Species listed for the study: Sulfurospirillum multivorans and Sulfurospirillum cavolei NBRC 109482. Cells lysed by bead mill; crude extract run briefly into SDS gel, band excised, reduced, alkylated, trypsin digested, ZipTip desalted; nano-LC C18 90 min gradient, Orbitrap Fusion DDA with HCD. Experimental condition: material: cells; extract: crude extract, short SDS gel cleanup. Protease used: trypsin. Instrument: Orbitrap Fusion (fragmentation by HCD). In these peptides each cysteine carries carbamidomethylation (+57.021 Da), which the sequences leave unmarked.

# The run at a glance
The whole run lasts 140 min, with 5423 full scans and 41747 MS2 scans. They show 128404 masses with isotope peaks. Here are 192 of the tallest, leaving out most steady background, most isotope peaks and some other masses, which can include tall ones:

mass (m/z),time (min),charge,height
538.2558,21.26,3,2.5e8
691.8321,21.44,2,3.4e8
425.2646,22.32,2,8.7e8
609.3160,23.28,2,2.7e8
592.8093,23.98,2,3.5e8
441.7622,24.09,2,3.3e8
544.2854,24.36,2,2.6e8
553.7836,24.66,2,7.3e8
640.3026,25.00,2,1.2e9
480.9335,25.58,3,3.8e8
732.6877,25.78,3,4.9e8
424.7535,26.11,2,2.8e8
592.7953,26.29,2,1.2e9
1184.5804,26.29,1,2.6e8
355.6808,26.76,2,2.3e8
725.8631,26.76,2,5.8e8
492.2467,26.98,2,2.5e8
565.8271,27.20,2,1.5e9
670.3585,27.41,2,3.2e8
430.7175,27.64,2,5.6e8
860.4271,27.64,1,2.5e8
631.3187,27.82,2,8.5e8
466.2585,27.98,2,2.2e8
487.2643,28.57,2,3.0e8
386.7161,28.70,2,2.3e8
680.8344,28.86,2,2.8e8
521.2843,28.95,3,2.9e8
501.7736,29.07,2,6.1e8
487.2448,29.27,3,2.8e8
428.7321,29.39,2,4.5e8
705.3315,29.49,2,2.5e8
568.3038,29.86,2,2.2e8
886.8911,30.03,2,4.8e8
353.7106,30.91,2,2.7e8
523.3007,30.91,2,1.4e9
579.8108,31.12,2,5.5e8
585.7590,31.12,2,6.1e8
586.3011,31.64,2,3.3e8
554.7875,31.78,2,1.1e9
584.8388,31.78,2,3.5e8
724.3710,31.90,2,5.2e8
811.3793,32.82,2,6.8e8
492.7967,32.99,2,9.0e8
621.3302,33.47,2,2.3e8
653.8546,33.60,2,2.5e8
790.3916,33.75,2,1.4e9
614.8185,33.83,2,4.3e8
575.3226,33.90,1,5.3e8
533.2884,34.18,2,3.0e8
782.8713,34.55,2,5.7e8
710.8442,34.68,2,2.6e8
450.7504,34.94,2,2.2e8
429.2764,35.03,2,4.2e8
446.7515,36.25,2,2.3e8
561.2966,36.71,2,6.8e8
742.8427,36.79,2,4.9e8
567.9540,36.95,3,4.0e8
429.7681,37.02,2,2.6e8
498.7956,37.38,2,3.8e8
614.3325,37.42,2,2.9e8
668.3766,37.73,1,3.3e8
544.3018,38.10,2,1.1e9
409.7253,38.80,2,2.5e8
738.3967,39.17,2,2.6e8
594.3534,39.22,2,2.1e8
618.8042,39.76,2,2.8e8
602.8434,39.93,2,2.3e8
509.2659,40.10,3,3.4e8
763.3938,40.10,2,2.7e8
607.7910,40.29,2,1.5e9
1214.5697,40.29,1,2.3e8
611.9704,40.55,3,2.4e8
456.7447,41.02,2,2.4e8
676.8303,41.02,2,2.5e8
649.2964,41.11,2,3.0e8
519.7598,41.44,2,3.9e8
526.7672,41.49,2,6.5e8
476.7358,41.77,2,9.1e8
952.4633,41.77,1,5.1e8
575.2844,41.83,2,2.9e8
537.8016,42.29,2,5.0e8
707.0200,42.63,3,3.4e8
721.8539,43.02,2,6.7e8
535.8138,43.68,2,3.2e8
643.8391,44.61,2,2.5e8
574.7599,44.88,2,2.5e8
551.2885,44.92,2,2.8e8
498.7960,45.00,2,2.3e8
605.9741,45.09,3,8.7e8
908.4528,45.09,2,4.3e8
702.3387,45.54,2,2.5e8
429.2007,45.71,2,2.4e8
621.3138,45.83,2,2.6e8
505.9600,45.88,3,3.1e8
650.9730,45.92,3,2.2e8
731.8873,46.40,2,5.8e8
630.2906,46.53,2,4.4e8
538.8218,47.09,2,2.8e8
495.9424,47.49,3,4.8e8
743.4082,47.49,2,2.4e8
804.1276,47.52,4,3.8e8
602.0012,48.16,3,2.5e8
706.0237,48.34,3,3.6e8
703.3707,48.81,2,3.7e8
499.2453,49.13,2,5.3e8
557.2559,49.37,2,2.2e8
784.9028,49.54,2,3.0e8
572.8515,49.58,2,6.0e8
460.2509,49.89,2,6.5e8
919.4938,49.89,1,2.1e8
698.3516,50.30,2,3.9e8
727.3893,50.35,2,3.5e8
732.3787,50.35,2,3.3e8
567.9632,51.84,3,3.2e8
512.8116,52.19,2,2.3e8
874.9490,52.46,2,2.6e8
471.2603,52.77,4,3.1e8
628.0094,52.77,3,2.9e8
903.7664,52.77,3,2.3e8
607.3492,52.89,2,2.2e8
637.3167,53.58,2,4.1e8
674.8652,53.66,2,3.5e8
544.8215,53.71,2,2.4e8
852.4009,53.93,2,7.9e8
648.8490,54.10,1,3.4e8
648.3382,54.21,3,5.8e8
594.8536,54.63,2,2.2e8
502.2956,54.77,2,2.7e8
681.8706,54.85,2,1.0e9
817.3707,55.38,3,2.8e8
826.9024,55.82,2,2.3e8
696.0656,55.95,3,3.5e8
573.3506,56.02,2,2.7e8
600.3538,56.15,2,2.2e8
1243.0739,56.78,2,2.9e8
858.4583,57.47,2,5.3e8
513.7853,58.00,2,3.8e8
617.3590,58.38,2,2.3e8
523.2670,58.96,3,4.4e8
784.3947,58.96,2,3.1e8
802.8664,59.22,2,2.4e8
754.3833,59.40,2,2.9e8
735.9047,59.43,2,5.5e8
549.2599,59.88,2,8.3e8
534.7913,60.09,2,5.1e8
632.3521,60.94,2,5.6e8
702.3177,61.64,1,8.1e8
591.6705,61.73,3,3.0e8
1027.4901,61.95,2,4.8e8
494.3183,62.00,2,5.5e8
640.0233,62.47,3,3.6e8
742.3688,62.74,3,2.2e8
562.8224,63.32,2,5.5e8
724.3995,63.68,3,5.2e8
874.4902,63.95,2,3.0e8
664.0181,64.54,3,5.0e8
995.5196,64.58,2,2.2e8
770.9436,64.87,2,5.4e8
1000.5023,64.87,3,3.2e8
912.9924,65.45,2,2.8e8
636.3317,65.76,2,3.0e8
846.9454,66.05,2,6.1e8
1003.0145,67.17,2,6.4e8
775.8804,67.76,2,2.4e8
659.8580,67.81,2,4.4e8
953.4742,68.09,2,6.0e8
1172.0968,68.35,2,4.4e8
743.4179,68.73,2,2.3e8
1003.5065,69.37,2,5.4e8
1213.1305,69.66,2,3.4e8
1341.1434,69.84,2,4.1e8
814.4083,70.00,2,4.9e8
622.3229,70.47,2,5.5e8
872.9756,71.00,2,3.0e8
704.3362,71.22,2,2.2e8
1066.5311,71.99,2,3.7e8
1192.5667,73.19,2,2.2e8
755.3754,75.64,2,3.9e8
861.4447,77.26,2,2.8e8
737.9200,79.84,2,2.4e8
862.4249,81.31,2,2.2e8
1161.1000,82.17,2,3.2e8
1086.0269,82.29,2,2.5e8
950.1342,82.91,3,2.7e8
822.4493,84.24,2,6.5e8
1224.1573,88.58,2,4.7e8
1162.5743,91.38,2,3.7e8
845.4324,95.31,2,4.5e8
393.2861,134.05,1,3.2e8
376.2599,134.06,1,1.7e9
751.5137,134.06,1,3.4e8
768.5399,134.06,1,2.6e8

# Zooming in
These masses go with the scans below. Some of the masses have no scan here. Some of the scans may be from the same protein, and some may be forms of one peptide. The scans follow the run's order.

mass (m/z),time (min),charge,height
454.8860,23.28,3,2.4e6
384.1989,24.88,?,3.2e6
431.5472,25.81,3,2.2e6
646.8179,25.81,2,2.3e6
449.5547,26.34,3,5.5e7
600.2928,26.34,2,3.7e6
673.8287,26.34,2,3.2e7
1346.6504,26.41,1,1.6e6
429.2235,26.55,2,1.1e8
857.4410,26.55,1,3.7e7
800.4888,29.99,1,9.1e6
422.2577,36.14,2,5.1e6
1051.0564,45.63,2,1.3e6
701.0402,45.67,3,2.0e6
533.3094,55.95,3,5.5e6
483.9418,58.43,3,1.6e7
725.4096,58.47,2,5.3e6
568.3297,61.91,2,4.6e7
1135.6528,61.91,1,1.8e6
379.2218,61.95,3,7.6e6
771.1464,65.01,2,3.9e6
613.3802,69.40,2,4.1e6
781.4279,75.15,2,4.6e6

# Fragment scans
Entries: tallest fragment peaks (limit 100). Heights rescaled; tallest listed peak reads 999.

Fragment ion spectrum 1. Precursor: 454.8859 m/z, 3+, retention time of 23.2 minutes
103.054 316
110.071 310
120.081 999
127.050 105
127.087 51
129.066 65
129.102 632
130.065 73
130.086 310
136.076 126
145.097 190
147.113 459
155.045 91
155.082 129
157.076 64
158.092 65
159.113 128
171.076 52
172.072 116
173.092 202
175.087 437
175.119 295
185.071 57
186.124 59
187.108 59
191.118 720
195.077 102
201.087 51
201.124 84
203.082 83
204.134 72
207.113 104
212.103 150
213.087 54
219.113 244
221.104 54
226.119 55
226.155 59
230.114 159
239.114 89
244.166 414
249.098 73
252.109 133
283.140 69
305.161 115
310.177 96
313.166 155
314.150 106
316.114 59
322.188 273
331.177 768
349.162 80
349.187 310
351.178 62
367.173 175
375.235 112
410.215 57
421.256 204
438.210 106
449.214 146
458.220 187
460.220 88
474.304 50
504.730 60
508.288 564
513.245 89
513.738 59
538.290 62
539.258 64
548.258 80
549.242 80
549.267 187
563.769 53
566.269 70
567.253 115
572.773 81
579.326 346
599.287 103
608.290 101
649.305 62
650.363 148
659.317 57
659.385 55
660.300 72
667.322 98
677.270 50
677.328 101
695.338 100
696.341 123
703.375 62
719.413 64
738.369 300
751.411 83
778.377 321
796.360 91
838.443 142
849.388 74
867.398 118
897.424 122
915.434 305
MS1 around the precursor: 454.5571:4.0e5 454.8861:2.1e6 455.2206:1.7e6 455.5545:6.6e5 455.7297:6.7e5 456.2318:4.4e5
Identified fragments: 110.07 Imm-H | 120.08 Imm-F | 129.10 y1-H2O+ | 130.09 y1-NH3+ | 147.11 y1+ | 191.12 a2+ | 219.11 b2+ | 331.18 y2-H2O+ | 349.16 internal TQH-H2O | 349.19 y2+ | 367.17 internal TQH | 438.21 internal ATQH | 449.21 parent-NH3+++ | 458.22 y7++ | 460.22 y3-H2O+ | 513.25 y8-H2O++ | 513.74 y8-NH3++ | 549.27 y4+ | 563.77 y9-H2O++ | 572.77 y9++ | 599.29 y10-H2O++ | 608.29 y10++ | 659.32 y5-H2O+ | 660.30 y5-NH3+ | 677.33 y5+ | 778.38 y6+ | 897.42 y7-H2O+ | 915.43 y7+
Best candidate: FATQHTQAEW(ox)K
Conf.: strong

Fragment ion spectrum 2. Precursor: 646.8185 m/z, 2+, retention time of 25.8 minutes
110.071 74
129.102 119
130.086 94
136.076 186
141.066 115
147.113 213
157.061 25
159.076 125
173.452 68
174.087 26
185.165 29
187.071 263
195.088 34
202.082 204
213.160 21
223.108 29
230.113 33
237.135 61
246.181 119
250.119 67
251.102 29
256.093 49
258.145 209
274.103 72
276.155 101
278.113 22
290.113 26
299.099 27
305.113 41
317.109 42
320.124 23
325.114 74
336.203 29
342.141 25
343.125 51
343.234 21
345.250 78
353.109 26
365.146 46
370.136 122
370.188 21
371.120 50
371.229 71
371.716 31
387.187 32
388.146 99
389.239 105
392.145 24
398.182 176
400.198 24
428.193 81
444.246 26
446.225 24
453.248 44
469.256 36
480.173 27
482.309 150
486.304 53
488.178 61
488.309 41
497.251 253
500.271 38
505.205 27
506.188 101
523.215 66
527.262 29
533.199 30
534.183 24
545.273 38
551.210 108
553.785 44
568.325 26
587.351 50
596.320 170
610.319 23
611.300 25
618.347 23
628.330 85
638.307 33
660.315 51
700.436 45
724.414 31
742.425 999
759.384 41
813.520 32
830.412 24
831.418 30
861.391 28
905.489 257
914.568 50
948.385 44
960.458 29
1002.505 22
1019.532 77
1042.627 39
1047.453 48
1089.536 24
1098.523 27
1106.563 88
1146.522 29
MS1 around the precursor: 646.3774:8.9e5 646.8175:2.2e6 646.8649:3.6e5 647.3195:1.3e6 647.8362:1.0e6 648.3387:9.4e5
Identified fragments: 110.07 Imm-H | 129.10 y1-H2O+ | 130.09 y1-NH3+ | 136.08 Imm-Y | 147.11 y1+ | 159.08 a2+ | 174.09 internal SN-CO | 187.07 b2+ | 202.08 internal SN | 237.14 internal HV | 246.18 y2+ | 250.12 internal NY-CO | 256.09 b3-H2O+ | 274.10 b3+ | 278.11 internal NY | 299.10 internal DSN-H2O | 317.11 internal DSN | 336.20 internal HVV | 345.25 y3+ | 365.15 internal SNY | 370.14 b4-H2O+ | 371.12 b4-NH3+ | 371.72 y6++ | 388.15 b4+ | 398.18 internal PYH | 400.20 internal YHV | 453.25 y7++ | 480.17 internal DSNY | 482.31 y4+ | 497.25 internal PYHV | 523.22 a5+ | 533.20 b5-H2O+ | 534.18 b5-NH3+ | 545.27 y9-NH3++ | 551.21 b5+ | 553.79 y9++ | 596.32 internal PYHVV | 611.30 y10++ | 638.31 parent-NH3++ | 742.43 y6+ | 905.49 y7+ | 948.39 b8+ | 1002.51 y8-NH3+ | 1019.53 y8+ | 1047.45 b9+ | 1089.54 y9-NH3+ | 1106.56 y9+ | 1146.52 b10+
Best candidate: ADSNYPYHVVK
Conf.: very strong
Another precursor seems to contribute: YSGATLITPNKK/2 at m/z 646.86, with 251.10 b2+ | 486.30 y4+ | 587.35 y5+ | 700.44 y6+ | 813.52 y7+ | 914.57 y8+ | 1042.63 y10+

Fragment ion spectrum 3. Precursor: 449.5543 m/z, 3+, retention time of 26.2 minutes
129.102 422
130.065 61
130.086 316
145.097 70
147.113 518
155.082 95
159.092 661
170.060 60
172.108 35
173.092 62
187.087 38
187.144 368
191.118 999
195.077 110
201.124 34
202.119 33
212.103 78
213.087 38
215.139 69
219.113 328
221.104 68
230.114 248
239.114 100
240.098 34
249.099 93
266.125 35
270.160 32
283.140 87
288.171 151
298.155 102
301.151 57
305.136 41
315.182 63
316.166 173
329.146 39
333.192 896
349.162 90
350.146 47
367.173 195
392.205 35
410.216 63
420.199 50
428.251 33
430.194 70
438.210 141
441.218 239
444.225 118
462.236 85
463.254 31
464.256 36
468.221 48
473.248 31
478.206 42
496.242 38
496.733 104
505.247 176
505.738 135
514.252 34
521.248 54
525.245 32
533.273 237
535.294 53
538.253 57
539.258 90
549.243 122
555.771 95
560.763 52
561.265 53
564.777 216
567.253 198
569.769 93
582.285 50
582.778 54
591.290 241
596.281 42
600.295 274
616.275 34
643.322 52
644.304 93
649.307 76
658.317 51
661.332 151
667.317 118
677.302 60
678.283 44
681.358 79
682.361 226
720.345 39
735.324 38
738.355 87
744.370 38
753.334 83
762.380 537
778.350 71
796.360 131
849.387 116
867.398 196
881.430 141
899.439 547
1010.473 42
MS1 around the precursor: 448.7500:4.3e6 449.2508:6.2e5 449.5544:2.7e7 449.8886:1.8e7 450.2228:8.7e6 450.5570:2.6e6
Relative to scan 1, the neutral mass is about 15.99 Da lighter. Shared peaks include scan 1's b2+ and y1+. Moved by the same mass: scan 1's y2+ to 333.19, y4+ to 533.27, y5+ to 661.33, y6+ to 762.38, y7+ to 899.44.
Identified fragments: 129.10 y1-H2O+ | 130.09 y1-NH3+ | 145.10 internal AT-CO | 147.11 y1+ | 155.08 internal AT-H2O | 159.09 Imm-W | 173.09 internal AT | 191.12 a2+ | 202.12 internal TQ-CO | 212.10 internal TQ-H2O | 219.11 b2+ | 221.10 internal HT-H2O | 230.11 internal TQ | 239.11 internal HT | 266.13 internal QH | 283.14 internal ATQ-H2O | 301.15 internal ATQ | 315.18 y2-H2O+ | 316.17 y2-NH3+ | 329.15 internal QAE | 333.19 y2+ | 349.16 internal TQH-H2O | 367.17 internal TQH | 430.19 internal TQAE | 438.21 internal ATQH | 441.22 y7-H2O++ | 444.23 y3-H2O+ | 462.24 y3+ | 468.22 internal TQHT | 505.25 y8-H2O++ | 505.74 y8-NH3++ | 514.25 y8++ | 533.27 y4+ | 555.77 y9-H2O++ | 564.78 y9++ | 591.29 y10-H2O++ | 600.30 y10++ | 643.32 y5-H2O+ | 644.30 y5-NH3+ | 661.33 y5+ | 744.37 y6-H2O+ | 762.38 y6+ | 881.43 y7-H2O+ | 899.44 y7+ | 1010.47 y8-NH3+
Best candidate: FATQHTQAEWK
Conf.: very strong

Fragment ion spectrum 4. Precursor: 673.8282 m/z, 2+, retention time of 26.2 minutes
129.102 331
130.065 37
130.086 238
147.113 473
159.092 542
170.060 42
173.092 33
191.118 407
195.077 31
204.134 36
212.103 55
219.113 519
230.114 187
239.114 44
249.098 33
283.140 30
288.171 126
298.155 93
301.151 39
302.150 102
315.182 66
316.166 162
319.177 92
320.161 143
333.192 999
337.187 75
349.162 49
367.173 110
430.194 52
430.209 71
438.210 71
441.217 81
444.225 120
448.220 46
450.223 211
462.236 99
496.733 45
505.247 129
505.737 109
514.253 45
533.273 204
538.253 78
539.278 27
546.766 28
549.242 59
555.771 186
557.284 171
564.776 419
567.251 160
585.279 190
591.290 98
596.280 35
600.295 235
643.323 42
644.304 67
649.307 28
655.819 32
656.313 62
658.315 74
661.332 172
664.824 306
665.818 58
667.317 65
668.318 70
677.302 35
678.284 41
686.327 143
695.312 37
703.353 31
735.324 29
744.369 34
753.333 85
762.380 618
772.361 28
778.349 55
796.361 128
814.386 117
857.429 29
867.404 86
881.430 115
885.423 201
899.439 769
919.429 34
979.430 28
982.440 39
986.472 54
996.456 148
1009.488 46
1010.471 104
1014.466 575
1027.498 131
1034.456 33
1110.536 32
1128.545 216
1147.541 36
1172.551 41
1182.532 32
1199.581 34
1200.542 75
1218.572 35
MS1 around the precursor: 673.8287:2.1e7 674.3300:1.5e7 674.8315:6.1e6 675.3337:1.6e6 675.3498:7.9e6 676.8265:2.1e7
Same neutral mass as scan 3, in a different charge state and at about the same time. The peaks in common include that scan's y3+, y4+, y5+, y6+, y7+, y8++, y9++ and y10++.
Identified fragments: 129.10 y1-H2O+ | 130.09 y1-NH3+ | 147.11 y1+ | 159.09 Imm-W | 173.09 internal AT | 191.12 a2+ | 212.10 internal TQ-H2O | 219.11 b2+ | 230.11 internal TQ | 239.11 internal HT | 283.14 internal ATQ-H2O | 301.15 internal ATQ | 302.15 b3-H2O+ | 315.18 y2-H2O+ | 316.17 y2-NH3+ | 320.16 b3+ | 333.19 y2+ | 349.16 internal TQH-H2O | 367.17 internal TQH | 430.19 internal TQAE | 430.21 b4-H2O+ | 438.21 internal ATQH | 441.22 y7-H2O++ | 444.23 y3-H2O+ | 448.22 b4+ | 450.22 y7++ | 462.24 y3+ | 505.25 y8-H2O++ | 505.74 y8-NH3++ | 514.25 y8++ | 533.27 y4+ | 555.77 y9-H2O++ | 557.28 a5+ | 564.78 y9++ | 585.28 b5+ | 591.29 y10-H2O++ | 600.30 y10++ | 643.32 y5-H2O+ | 644.30 y5-NH3+ | 661.33 y5+ | 664.82 parent-H2O++ | 668.32 b6-H2O+ | 686.33 b6+ | 744.37 y6-H2O+ | 762.38 y6+ | 814.39 b7+ | 857.43 a8+ | 867.40 b8-H2O+ | 881.43 y7-H2O+ | 885.42 b8+ | 899.44 y7+ | 986.47 a9+ | 996.46 b9-H2O+ | 1009.49 y8-H2O+ | 1010.47 y8-NH3+ | 1014.47 b9+ | 1027.50 y8+ | 1110.54 y9-H2O+ | 1128.55 y9+ | 1172.55 a10+ | 1182.53 b10-H2O+ | 1199.58 y10+ | 1200.54 b10+
Best candidate: FATQHTQAEWK
Conf.: very strong

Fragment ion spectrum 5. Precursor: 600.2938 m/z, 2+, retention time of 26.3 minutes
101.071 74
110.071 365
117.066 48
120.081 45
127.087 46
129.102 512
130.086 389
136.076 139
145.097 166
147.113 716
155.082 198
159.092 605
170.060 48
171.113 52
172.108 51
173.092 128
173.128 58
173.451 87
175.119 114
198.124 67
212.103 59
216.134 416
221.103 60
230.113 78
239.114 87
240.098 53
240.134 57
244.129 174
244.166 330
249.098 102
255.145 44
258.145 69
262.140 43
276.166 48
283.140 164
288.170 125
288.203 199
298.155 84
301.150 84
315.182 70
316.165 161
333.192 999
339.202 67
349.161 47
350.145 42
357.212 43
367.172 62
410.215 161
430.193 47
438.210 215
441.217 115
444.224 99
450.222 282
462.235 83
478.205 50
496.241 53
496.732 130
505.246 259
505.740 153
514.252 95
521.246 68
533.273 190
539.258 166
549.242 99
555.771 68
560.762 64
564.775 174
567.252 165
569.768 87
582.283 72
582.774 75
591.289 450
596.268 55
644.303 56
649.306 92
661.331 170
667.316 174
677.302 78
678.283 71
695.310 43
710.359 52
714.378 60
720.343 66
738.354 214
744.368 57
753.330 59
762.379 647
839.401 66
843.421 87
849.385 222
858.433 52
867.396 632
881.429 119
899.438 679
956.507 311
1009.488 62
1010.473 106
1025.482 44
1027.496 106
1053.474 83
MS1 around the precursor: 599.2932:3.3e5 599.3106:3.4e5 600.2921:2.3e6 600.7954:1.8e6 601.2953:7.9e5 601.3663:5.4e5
Compared with scan 3, this peptide measures about 147.07 Da lighter. The two peak together, so the shorter may have broken off the longer in the ion source. Shared peaks include scan 3's y2+, y3+, y4+, y5+, y6+, y7+, y8++ and y9++.
Identified fragments: 101.07 Imm-Q | 110.07 Imm-H | 129.10 y1-H2O+ | 130.09 y1-NH3+ | 145.10 a2+ | 147.11 y1+ | 155.08 b2-H2O+ | 159.09 Imm-W | 173.09 b2+ | 212.10 internal TQ-H2O | 221.10 internal HT-H2O | 230.11 internal TQ | 239.11 internal HT | 283.14 b3-H2O+ | 301.15 b3+ | 315.18 y2-H2O+ | 316.17 y2-NH3+ | 333.19 y2+ | 349.16 internal TQH-H2O | 367.17 internal TQH | 410.22 a4+ | 430.19 internal TQAE | 438.21 b4+ | 441.22 y7-H2O++ | 444.22 y3-H2O+ | 450.22 y7++ | 462.24 y3+ | 505.25 y8-H2O++ | 505.74 y8-NH3++ | 514.25 y8++ | 521.25 b5-H2O+ | 533.27 y4+ | 539.26 b5+ | 555.77 y9-H2O++ | 564.78 y9++ | 591.29 parent-H2O++ | 644.30 y5-NH3+ | 649.31 b6-H2O+ | 661.33 y5+ | 667.32 b6+ | 710.36 a7+ | 720.34 b7-H2O+ | 738.35 b7+ | 744.37 y6-H2O+ | 762.38 y6+ | 839.40 a8+ | 849.39 b8-H2O+ | 867.40 b8+ | 881.43 y7-H2O+ | 899.44 y7+ | 1009.49 y8-H2O+ | 1010.47 y8-NH3+ | 1025.48 a9+ | 1027.50 y8+ | 1053.47 b9+
Best candidate: ATQHTQAEWK
Conf.: very strong

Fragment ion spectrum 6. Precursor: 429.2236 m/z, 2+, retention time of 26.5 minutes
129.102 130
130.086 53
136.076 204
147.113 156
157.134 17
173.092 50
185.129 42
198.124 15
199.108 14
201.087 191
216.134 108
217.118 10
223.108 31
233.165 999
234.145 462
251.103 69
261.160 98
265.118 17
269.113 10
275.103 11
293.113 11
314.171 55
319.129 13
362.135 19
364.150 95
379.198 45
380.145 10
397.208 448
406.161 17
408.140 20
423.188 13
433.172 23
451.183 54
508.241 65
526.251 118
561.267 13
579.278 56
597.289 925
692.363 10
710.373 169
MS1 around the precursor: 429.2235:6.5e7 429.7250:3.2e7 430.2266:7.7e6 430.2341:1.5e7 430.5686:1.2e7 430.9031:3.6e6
Identified fragments: 129.10 y1-H2O+ | 130.09 y1-NH3+ | 136.08 Imm-Y | 147.11 y1+ | 157.13 internal IA-CO | 173.09 internal AE-CO | 185.13 internal IA | 201.09 internal AE | 216.13 y2-H2O+ | 217.12 y2-NH3+ | 223.11 internal YS-CO | 233.17 a2+ | 234.15 y2+ | 251.10 internal YS | 261.16 b2+ | 265.12 internal EY-CO | 275.10 internal EY-H2O | 293.11 internal EY | 314.17 internal IAE | 362.14 internal EYS-H2O | 364.15 internal AEY | 379.20 y3-H2O+ | 380.15 internal EYS | 397.21 y3+ | 451.18 internal AEYS | 508.24 y4-H2O+ | 526.25 y4+ | 579.28 y5-H2O+ | 597.29 y5+ | 692.36 y6-H2O+ | 710.37 y6+
Best candidate: FIAEYSK
Conf.: very strong

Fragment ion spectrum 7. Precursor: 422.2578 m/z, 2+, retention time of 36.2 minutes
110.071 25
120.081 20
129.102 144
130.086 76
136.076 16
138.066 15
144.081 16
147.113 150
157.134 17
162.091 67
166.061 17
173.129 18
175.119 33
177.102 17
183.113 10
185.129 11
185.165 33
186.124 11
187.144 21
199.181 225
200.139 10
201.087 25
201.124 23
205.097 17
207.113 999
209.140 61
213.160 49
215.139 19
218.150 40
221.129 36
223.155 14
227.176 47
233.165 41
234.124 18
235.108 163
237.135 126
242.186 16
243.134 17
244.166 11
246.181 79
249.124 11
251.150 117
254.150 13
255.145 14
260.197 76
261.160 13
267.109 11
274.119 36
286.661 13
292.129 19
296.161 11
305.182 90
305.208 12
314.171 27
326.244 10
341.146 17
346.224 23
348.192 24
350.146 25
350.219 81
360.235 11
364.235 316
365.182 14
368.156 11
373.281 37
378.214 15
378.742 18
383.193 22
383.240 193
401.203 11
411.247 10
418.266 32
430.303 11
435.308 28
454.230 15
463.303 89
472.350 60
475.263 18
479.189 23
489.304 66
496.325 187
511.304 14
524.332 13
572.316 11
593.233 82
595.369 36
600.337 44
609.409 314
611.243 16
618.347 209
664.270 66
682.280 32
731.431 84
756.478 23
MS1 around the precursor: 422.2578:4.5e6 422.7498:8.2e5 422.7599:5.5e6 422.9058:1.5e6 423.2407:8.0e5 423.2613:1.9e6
Identified fragments: 110.07 Imm-H | 120.08 Imm-F | 129.10 y1-H2O+ | 130.09 y1-NH3+ | 147.11 y1+ | 199.18 internal LL-CO | 207.11 a2+ | 209.14 internal HV-CO | 223.16 internal LH-CO | 227.18 internal LL | 233.17 internal FL-CO | 235.11 b2+ | 237.14 internal HV | 246.18 y2+ | 251.15 internal LH | 261.16 internal FL | 305.21 y5++ | 348.19 b3+ | 350.22 internal LHV | 364.24 internal LLH | 378.74 y6++ | 383.24 y3+ | 463.30 internal LLHV | 496.33 y4+ | 511.30 internal FLLH | 609.41 y5+ | 756.48 y6+
Best candidate: SFLLHVK
Conf.: very strong
Another precursor seems to contribute: ETHENAIVLLK/3 at m/z 422.91, with 260.20 y2+ | 368.16 b3+ | 373.28 y3+ | 472.35 y4+ | 611.24 b5+ | 682.28 b6+

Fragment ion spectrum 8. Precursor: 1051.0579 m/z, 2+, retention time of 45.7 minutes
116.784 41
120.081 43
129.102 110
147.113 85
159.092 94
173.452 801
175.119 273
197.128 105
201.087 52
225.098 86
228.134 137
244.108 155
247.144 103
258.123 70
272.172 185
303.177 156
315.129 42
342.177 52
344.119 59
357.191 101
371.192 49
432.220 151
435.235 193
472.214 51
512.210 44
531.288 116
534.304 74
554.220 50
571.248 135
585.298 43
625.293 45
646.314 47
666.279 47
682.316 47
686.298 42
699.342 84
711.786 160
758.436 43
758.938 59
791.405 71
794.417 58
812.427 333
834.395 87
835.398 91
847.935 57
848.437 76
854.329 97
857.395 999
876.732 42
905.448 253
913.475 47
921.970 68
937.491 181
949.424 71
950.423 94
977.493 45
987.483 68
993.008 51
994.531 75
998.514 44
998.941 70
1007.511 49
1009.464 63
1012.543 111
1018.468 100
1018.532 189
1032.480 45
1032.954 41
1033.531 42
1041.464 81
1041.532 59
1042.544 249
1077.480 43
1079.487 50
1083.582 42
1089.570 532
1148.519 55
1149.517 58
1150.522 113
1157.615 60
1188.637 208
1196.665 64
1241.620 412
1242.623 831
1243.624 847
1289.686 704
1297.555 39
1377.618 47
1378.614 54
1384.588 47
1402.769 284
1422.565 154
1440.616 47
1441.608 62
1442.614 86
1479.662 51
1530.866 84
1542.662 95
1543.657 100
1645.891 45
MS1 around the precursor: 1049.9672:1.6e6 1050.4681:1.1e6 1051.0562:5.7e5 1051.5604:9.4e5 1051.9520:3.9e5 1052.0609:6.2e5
Identified fragments: 175.12 y1+ | 228.13 b2+ | 272.17 y2+ | 342.18 b3+ | 344.12 internal NND | 435.24 y3+ | 472.21 internal NNDK | 534.30 y4+ | 554.22 b5-NH3+ | 571.25 b5+ | 646.31 y5-NH3+ | 682.32 b6-NH3+ | 699.34 b6+ | 791.41 y6+ | 794.42 b7-H2O+ | 812.43 b7+ | 905.45 y7+ | 913.48 b8+ | 937.49 y16++ | 993.01 y17-NH3++ | 994.53 b9-H2O+ | 1012.54 b9+ | 1018.53 y8+ | 1042.54 parent-NH3++ | 1083.58 b10+ | 1089.57 y9+ | 1188.64 y10+ | 1196.67 b11+ | 1289.69 y11+ | 1402.77 y12+ | 1530.87 y13+ | 1645.89 y14+
Best candidate: VQNNDKITVAINQEVYPR
Conf.: very strong

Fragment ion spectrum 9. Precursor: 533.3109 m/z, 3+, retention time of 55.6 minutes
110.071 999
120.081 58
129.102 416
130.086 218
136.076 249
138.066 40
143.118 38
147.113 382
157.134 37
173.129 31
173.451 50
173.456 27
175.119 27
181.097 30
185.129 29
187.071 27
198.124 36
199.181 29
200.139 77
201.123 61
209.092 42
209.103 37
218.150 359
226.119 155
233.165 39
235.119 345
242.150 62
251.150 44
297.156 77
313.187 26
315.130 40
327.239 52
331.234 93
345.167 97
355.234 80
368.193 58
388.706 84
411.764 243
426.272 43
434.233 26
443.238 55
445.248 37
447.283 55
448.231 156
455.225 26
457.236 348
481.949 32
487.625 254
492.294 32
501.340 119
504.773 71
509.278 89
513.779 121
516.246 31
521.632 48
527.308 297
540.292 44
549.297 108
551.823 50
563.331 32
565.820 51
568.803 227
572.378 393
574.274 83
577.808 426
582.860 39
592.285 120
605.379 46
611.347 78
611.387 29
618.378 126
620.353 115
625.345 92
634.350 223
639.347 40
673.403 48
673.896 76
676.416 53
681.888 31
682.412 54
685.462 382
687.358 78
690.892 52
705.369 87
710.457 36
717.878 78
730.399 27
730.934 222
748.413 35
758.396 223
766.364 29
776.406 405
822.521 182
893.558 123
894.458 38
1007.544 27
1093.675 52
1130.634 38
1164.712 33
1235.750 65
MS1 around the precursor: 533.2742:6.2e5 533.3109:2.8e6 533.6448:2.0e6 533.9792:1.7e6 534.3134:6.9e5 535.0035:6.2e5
Identified fragments: 110.07 Imm-H | 129.10 y1-H2O+ | 130.09 y1-NH3+ | 147.11 y1+ | 157.13 internal IA-CO | 185.13 internal IA | 198.12 internal PQ-CO | 200.14 y2-H2O+ | 201.12 y2-NH3+ | 209.10 internal AH | 218.15 y2+ | 226.12 internal PQ | 235.12 b2+ | 242.15 internal LAG | 251.15 internal HL | 297.16 internal PQA | 331.23 y3+ | 345.17 b3-H2O+ | 355.23 internal LAGL | 368.19 internal PQAA | 388.71 b8++ | 411.76 y8++ | 447.28 y9++ | 448.23 b9-H2O++ | 455.23 internal PQAAS | 457.24 b9++ | 487.63 y15+++ | 501.34 y5+ | 504.77 b10-H2O++ | 513.78 b10++ | 527.31 parent-H2O+++ | 540.29 b11-H2O++ | 549.30 b11++ | 568.80 b12-H2O++ | 572.38 y6+ | 574.27 b6-H2O+ | 577.81 b12++ | 582.86 y12++ | 592.29 b6+ | 618.38 y13++ | 625.35 b13-H2O++ | 634.35 b13++ | 673.40 y14-H2O++ | 673.90 y14-NH3++ | 681.89 b14-H2O++ | 682.41 y14++ | 685.46 y7+ | 687.36 b7-H2O+ | 690.89 b14++ | 705.37 b7+ | 730.93 y15++ | 748.41 a8+ | 758.40 b8-H2O+ | 776.41 b8+ | 822.52 y8+ | 893.56 y9+ | 1093.68 y11+ | 1164.71 y12+ | 1235.75 y13+
Best candidate: HPQAASIAHLAGLIAK
Conf.: very strong

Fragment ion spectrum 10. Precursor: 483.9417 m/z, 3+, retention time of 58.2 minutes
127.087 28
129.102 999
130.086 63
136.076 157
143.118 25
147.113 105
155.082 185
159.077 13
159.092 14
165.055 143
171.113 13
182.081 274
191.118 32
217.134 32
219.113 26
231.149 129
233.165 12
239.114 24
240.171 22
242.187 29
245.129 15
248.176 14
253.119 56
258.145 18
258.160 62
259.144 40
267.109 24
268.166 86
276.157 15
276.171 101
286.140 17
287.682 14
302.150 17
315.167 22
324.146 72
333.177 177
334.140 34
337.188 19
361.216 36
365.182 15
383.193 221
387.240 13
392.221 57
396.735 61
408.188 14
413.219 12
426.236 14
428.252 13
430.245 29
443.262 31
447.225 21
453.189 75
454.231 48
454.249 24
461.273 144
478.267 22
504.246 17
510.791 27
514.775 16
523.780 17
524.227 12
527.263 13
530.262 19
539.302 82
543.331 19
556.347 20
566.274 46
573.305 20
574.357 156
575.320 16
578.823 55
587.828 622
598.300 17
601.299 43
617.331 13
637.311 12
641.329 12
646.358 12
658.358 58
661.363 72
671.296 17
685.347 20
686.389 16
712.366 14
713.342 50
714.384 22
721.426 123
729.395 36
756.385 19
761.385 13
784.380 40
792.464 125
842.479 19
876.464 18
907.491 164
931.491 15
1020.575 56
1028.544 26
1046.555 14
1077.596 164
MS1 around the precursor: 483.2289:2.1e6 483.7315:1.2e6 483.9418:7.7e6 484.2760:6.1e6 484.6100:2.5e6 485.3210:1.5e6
Identified fragments: 127.09 internal PG-CO | 129.10 y1-H2O+ | 130.09 y1-NH3+ | 143.12 internal GL-CO | 147.11 y1+ | 155.08 internal PG | 171.11 internal GL | 191.12 internal AF-CO | 217.13 internal FP-CO | 219.11 internal AF | 242.19 internal LK | 245.13 internal FP | 248.18 a2+ | 258.15 y2-H2O+ | 258.16 b2-H2O+ | 259.14 b2-NH3+ | 268.17 internal PGL | 276.16 y2+ | 276.17 b2+ | 286.14 internal GLD | 287.68 y5++ | 302.15 internal FPG | 315.17 y3-H2O+ | 333.18 y3+ | 334.14 internal DAF | 361.22 y6++ | 383.19 internal PGLD | 392.22 y11+++ | 396.74 y7++ | 413.22 b4-NH3+ | 428.25 internal LKGE | 430.25 b4+ | 443.26 y4-H2O+ | 447.23 internal LDAF | 454.23 internal PGLDA | 454.25 y8++ | 461.27 y4+ | 478.27 parent-NH3+++ | 510.79 y9++ | 539.30 y10++ | 543.33 b5+ | 556.35 y5-H2O+ | 574.36 y5+ | 601.30 internal PGLDAF | 641.33 b6-NH3+ | 658.36 b6+ | 661.36 y12++ | 712.37 b7-NH3+ | 721.43 y6+ | 729.40 b7+ | 792.46 y7+ | 876.46 b8+ | 907.49 y8+ | 1020.58 y9+ | 1077.60 y10+
Best candidate: KFPGLDAFLKGEK
Conf.: very strong

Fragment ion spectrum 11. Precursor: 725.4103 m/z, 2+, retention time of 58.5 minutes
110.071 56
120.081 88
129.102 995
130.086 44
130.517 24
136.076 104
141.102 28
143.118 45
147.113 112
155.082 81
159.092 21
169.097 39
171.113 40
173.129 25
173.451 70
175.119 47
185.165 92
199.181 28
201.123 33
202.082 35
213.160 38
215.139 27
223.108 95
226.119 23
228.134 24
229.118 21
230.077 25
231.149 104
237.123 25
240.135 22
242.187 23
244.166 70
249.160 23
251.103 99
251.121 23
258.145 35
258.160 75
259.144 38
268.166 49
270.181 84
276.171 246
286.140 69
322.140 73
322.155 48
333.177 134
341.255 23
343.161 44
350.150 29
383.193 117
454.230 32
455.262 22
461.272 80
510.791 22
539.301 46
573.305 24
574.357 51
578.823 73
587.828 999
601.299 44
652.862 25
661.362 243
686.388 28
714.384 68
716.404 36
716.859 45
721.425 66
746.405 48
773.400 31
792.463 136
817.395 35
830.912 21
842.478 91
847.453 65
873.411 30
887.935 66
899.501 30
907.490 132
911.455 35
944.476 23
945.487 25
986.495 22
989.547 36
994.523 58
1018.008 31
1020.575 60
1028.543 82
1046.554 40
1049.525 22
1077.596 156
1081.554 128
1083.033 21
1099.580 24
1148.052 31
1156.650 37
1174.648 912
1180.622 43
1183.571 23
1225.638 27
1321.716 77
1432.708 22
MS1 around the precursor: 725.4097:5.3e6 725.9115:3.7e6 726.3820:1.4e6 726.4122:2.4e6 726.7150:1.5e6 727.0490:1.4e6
The same neutral mass as scan 10, in a different charge state and at about the same time. Recurring here: scan 10's y6+, y7+, y8+, y9+, y9++, y10+, y10++ and y12++.
Identified fragments: 120.08 Imm-F | 129.10 y1-H2O+ | 130.09 y1-NH3+ | 143.12 internal GL-CO | 147.11 y1+ | 155.08 internal PG | 171.11 internal GL | 201.12 internal LD-CO | 229.12 internal LD | 242.19 internal LK | 258.15 y2-H2O+ | 258.16 b2-H2O+ | 259.14 b2-NH3+ | 268.17 internal PGL | 276.17 b2+ | 286.14 internal GLD | 333.18 y3+ | 383.19 internal PGLD | 454.23 internal PGLDA | 461.27 y4+ | 510.79 y9++ | 539.30 y10++ | 574.36 y5+ | 601.30 internal PGLDAF | 661.36 y12++ | 716.40 parent-H2O++ | 721.43 y6+ | 792.46 y7+ | 907.49 y8+ | 989.55 b9+ | 1020.58 y9+ | 1077.60 y10+ | 1156.65 b11-H2O+ | 1321.72 y12+
Best candidate: KFPGLDAFLKGEK
Conf.: very strong

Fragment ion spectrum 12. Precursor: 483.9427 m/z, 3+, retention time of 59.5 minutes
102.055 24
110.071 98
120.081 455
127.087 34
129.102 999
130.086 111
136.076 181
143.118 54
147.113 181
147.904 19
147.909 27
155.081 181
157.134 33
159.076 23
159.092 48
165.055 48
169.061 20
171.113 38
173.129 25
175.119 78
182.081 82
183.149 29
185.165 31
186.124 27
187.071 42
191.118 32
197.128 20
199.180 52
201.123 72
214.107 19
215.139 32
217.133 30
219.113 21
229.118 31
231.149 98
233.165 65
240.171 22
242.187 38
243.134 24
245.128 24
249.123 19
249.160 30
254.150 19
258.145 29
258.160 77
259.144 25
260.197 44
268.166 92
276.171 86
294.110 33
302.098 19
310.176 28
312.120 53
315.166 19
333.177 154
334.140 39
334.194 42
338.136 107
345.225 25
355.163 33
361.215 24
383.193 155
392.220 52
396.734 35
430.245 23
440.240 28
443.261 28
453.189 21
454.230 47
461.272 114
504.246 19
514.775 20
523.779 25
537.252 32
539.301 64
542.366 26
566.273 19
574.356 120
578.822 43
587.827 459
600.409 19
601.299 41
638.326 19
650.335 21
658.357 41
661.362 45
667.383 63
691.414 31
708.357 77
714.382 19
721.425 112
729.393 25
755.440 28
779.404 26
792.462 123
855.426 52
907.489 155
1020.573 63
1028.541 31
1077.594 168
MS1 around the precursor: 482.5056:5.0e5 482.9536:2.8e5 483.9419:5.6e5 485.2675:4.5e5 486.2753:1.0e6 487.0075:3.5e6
The same neutral mass as scan 11, in a different charge state. Shared peaks include scan 11's y5+, y6+, y7+, y8+, y9+, y10+, y10++ and y12++.
Identified fragments: 102.06 Imm-E | 120.08 Imm-F | 127.09 internal PG-CO | 129.10 y1-H2O+ | 130.09 y1-NH3+ | 143.12 internal GL-CO | 147.11 y1+ | 155.08 internal PG | 159.08 internal DA-CO | 171.11 internal GL | 186.12 internal KG | 187.07 internal DA | 191.12 internal AF-CO | 201.12 internal LD-CO | 217.13 internal FP-CO | 219.11 internal AF | 229.12 internal LD | 242.19 internal LK | 245.13 internal FP | 258.15 y2-H2O+ | 258.16 b2-H2O+ | 259.14 b2-NH3+ | 268.17 internal PGL | 276.17 b2+ | 315.17 y3-H2O+ | 333.18 y3+ | 334.14 internal DAF | 345.23 a3+ | 361.22 y6++ | 383.19 internal PGLD | 392.22 y11+++ | 396.73 y7++ | 430.25 b4+ | 443.26 y4-H2O+ | 454.23 internal PGLDA | 461.27 y4+ | 539.30 y10++ | 574.36 y5+ | 601.30 internal PGLDAF | 658.36 b6+ | 661.36 y12++ | 721.43 y6+ | 729.39 b7+ | 792.46 y7+ | 907.49 y8+ | 1020.57 y9+ | 1077.59 y10+
Best candidate: KFPGLDAFLKGEK
Conf.: very strong

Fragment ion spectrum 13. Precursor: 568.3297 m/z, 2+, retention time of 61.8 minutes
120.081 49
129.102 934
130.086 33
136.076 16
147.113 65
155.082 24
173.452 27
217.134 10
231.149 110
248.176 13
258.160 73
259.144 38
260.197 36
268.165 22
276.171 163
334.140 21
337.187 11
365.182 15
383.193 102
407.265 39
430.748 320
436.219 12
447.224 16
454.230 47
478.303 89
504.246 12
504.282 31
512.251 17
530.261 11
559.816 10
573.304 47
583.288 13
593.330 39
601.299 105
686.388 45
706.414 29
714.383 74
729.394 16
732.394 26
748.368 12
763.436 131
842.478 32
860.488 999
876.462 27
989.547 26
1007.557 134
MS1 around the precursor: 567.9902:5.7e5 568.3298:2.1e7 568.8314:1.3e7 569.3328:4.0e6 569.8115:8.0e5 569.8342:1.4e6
Compared with scan 10, this peptide measures about 314.16 Da lighter. Recurring here: scan 10's b2+, b7+, b8+ and y1+. Shifted by that mass: that scan's y5+ to 260.20 (y2+ here), y6+ to 407.27 (y3+ here), y7+ to 478.30 (y4+ here), y8+ to 593.33 (y5+ here), y9+ to 706.41 (y6+ here).
Identified fragments: 120.08 Imm-F | 129.10 y1-H2O+ | 130.09 y1-NH3+ | 147.11 y1+ | 155.08 internal PG | 248.18 a2+ | 258.16 b2-H2O+ | 259.14 b2-NH3+ | 260.20 y2+ | 268.17 internal PGL | 276.17 b2+ | 334.14 internal DAF | 383.19 internal PGLD | 407.27 y3+ | 430.75 y8++ | 447.22 internal LDAF | 454.23 internal PGLDA | 478.30 y4+ | 504.28 y9++ | 559.82 parent-NH3++ | 593.33 y5+ | 601.30 internal PGLDAF | 706.41 y6+ | 729.39 b7+ | 763.44 y7+ | 842.48 y8-H2O+ | 860.49 y8+ | 876.46 b8+ | 989.55 b9+ | 1007.56 y9+
Best candidate: KFPGLDAFLK
Conf.: very strong

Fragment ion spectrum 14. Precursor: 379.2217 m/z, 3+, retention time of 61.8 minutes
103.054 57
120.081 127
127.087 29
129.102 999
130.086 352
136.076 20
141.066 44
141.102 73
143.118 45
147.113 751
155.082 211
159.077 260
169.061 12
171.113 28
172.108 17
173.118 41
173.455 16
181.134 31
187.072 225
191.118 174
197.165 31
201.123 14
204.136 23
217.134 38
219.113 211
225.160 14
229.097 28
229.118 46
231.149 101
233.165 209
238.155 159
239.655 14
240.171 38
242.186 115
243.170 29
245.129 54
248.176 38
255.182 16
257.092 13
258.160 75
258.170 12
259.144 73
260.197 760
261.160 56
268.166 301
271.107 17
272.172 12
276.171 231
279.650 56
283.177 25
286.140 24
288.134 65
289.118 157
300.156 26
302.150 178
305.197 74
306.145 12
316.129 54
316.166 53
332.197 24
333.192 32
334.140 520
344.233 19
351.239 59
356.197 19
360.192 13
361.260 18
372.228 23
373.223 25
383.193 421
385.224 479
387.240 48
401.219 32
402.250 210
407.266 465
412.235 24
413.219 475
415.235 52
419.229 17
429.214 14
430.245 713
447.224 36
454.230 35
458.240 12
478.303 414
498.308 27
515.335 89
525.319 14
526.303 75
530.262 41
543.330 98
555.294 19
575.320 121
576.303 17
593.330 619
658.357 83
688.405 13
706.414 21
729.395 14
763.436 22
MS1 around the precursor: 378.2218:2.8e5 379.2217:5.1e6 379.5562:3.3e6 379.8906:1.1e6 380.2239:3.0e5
Same neutral mass as scan 13, at another charge and at about the same time. The peaks in common include scan 13's b7+, y1+, y2+, y3+, y4+, y5+, y6+ and y7+.
Identified fragments: 120.08 Imm-F | 127.09 internal PG-CO | 129.10 y1-H2O+ | 130.09 y1-NH3+ | 143.12 internal GL-CO | 147.11 y1+ | 155.08 internal PG | 159.08 internal DA-CO | 171.11 internal GL | 187.07 internal DA | 191.12 internal AF-CO | 201.12 internal LD-CO | 204.14 y3++ | 217.13 internal FP-CO | 219.11 internal AF | 229.12 internal LD | 233.17 internal FL-CO | 239.66 y4++ | 242.19 y2-H2O+ | 243.17 y2-NH3+ | 245.13 internal FP | 248.18 a2+ | 258.16 b2-H2O+ | 259.14 b2-NH3+ | 260.20 y2+ | 261.16 internal FL | 268.17 internal PGL | 272.17 b5++ | 276.17 b2+ | 286.14 internal GLD | 300.16 internal LDA | 302.15 internal FPG | 332.20 internal AFL | 334.14 internal DAF | 356.20 b3-NH3+ | 373.22 b3+ | 383.19 internal PGLD | 402.25 a4+ | 407.27 y3+ | 412.24 b4-H2O+ | 413.22 b4-NH3+ | 415.24 internal FPGL | 430.25 b4+ | 447.22 internal LDAF | 454.23 internal PGLDA | 478.30 y4+ | 515.34 a5+ | 525.32 b5-H2O+ | 526.30 b5-NH3+ | 543.33 b5+ | 575.32 y5-H2O+ | 576.30 y5-NH3+ | 593.33 y5+ | 658.36 b6+ | 688.41 y6-H2O+ | 706.41 y6+ | 729.40 b7+ | 763.44 y7+
Best candidate: KFPGLDAFLK
Conf.: very strong

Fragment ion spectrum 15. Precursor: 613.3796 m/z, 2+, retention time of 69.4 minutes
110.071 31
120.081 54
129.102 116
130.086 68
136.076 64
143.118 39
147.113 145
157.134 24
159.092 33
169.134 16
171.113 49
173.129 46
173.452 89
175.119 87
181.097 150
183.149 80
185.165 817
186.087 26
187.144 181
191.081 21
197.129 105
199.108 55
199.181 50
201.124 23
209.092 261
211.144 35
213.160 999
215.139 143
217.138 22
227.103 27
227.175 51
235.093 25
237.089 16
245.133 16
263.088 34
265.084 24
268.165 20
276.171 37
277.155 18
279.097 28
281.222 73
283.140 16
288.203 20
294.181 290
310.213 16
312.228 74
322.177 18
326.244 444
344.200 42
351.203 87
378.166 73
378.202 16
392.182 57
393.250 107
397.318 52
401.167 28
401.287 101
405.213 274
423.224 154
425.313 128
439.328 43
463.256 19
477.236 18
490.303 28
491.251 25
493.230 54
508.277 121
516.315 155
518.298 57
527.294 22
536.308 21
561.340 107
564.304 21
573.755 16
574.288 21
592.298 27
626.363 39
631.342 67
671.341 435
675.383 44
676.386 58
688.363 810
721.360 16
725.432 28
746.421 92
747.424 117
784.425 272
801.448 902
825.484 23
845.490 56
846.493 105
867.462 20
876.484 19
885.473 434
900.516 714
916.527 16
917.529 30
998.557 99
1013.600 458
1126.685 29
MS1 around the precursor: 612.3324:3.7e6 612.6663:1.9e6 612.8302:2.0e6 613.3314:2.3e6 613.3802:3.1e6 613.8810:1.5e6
Identified fragments: 143.12 internal LG-CO | 171.11 internal LG | 175.12 y1+ | 185.17 a2+ | 199.18 internal LI-CO | 213.16 b2+ | 227.18 internal LI | 288.20 y2+ | 326.24 b3+ | 397.32 a4+ | 401.17 internal LGDD | 401.29 y3+ | 425.31 b4+ | 439.33 internal LIVL | 516.32 y4+ | 631.34 y5+ | 671.34 y6-NH3+ | 688.36 y6+ | 784.43 y7-NH3+ | 801.45 y7+ | 900.52 y8+ | 1013.60 y9+ | 1126.69 y10+
Best candidate: VLIVLGDDLIR
Conf.: very strong

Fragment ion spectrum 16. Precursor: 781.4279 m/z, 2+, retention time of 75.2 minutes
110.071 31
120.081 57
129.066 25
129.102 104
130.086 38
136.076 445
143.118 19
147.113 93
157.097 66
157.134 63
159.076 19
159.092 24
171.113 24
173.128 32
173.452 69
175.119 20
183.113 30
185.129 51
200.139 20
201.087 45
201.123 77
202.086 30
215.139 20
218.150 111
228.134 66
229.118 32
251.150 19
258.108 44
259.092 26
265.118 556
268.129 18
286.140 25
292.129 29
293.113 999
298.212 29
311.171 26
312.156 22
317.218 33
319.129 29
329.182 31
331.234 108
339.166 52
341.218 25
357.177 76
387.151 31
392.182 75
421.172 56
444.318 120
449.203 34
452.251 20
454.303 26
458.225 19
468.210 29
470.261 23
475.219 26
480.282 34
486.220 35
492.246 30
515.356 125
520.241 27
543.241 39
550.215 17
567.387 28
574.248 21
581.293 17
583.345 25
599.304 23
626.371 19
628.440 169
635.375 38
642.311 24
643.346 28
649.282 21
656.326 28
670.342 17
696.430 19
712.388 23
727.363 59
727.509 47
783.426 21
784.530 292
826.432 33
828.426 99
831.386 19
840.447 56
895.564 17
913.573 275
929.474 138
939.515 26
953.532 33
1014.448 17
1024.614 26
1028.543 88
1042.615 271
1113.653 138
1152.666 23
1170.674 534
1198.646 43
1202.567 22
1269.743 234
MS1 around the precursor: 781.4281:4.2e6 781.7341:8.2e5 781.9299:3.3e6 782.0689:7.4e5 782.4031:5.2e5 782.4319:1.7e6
Identified fragments: 129.07 internal GA | 129.10 y1-H2O+ | 130.09 y1-NH3+ | 136.08 Imm-Y | 147.11 y1+ | 157.10 internal VG | 157.13 internal LA-CO | 185.13 internal LA | 200.14 y2-H2O+ | 201.09 internal AE | 201.12 y2-NH3+ | 218.15 y2+ | 228.13 internal VGA | 229.12 internal EV | 258.11 internal GAE | 259.09 internal EE | 265.12 a2+ | 268.13 internal EVG-H2O | 286.14 internal EVG | 293.11 b2+ | 298.21 internal LAL | 331.23 y3+ | 341.22 internal GVLA | 357.18 internal EVGA | 387.15 internal GAEE | 392.18 b3+ | 444.32 y4+ | 449.20 b4+ | 492.25 a5+ | 515.36 y5+ | 520.24 b5+ | 626.37 y13-H2O++ | 628.44 y6+ | 635.38 y13++ | 649.28 b6+ | 727.51 y7+ | 784.53 y8+ | 895.56 y9-H2O+ | 913.57 y9+ | 1042.62 y10+ | 1113.65 y11+ | 1152.67 y12-H2O+ | 1170.67 y12+ | 1269.74 y13+
Best candidate: YEVGAEEGVLALLAK
Conf.: very strong

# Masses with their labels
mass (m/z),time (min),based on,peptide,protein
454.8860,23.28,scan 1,FATQHTQAEW(ox)K,Uncharacterized protein (A0AA86E454)
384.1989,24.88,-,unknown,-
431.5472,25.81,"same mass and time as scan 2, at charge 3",ADSNYPYHVVK,Epsilonproteobacterial nuoF-like protein (A0AA86AKY0)
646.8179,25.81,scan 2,ADSNYPYHVVK,Epsilonproteobacterial nuoF-like protein (A0AA86AKY0)
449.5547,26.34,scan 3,FATQHTQAEWK,Uncharacterized protein (A0AA86E454)
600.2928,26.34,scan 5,ATQHTQAEWK,Uncharacterized protein (A0AA86E454)
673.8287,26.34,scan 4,FATQHTQAEWK,Uncharacterized protein (A0AA86E454)
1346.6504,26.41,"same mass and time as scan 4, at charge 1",FATQHTQAEWK,Uncharacterized protein (A0AA86E454)
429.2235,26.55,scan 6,FIAEYSK,Uncharacterized protein (A0AA86E454)
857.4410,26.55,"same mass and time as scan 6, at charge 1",FIAEYSK,Uncharacterized protein (A0AA86E454)
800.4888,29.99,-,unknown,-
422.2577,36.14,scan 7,SFLLHVK,Epsilonproteobacterial nuoF-like protein (A0AA86AKY0)
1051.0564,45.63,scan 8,VQNNDKITVAINQEVYPR,Epsilonproteobacterial nuoF-like protein (A0AA86AKY0)
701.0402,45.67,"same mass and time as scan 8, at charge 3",VQNNDKITVAINQEVYPR,Epsilonproteobacterial nuoF-like protein (A0AA86AKY0)
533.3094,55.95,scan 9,HPQAASIAHLAGLIAK,Epsilonproteobacterial nuoF-like protein (A0AA86AKY0)
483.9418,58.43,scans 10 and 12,KFPGLDAFLKGEK,Uncharacterized protein (A0AA86E454)
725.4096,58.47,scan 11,KFPGLDAFLKGEK,Uncharacterized protein (A0AA86E454)
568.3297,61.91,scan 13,KFPGLDAFLK,Uncharacterized protein (A0AA86E454)
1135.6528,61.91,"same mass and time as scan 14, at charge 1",KFPGLDAFLK,Uncharacterized protein (A0AA86E454)
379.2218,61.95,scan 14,KFPGLDAFLK,Uncharacterized protein (A0AA86E454)
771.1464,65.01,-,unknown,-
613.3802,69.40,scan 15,VLIVLGDDLIR,Epsilonproteobacterial nuoF-like protein (A0AA86AKY0)
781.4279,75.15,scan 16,YEVGAEEGVLALLAK,Epsilonproteobacterial nuoF-like protein (A0AA86AKY0)

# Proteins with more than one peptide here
- Scans 1, 3, 4, 5, 6, 10, 11, 12, 13 and 14: 5 peptides of Uncharacterized protein (SMUL_3261, A0AA86E454). These scans cover residues 48-58 and 68-87 of its 112 residues.
- Scans 2, 7, 8, 9, 15 and 16: 6 peptides of Epsilonproteobacterial nuoF-like protein (SMUL_0200, A0AA86AKY0). These scans cover residues 74-95, 136-162, 227-244 and 264-274 of its 280 residues.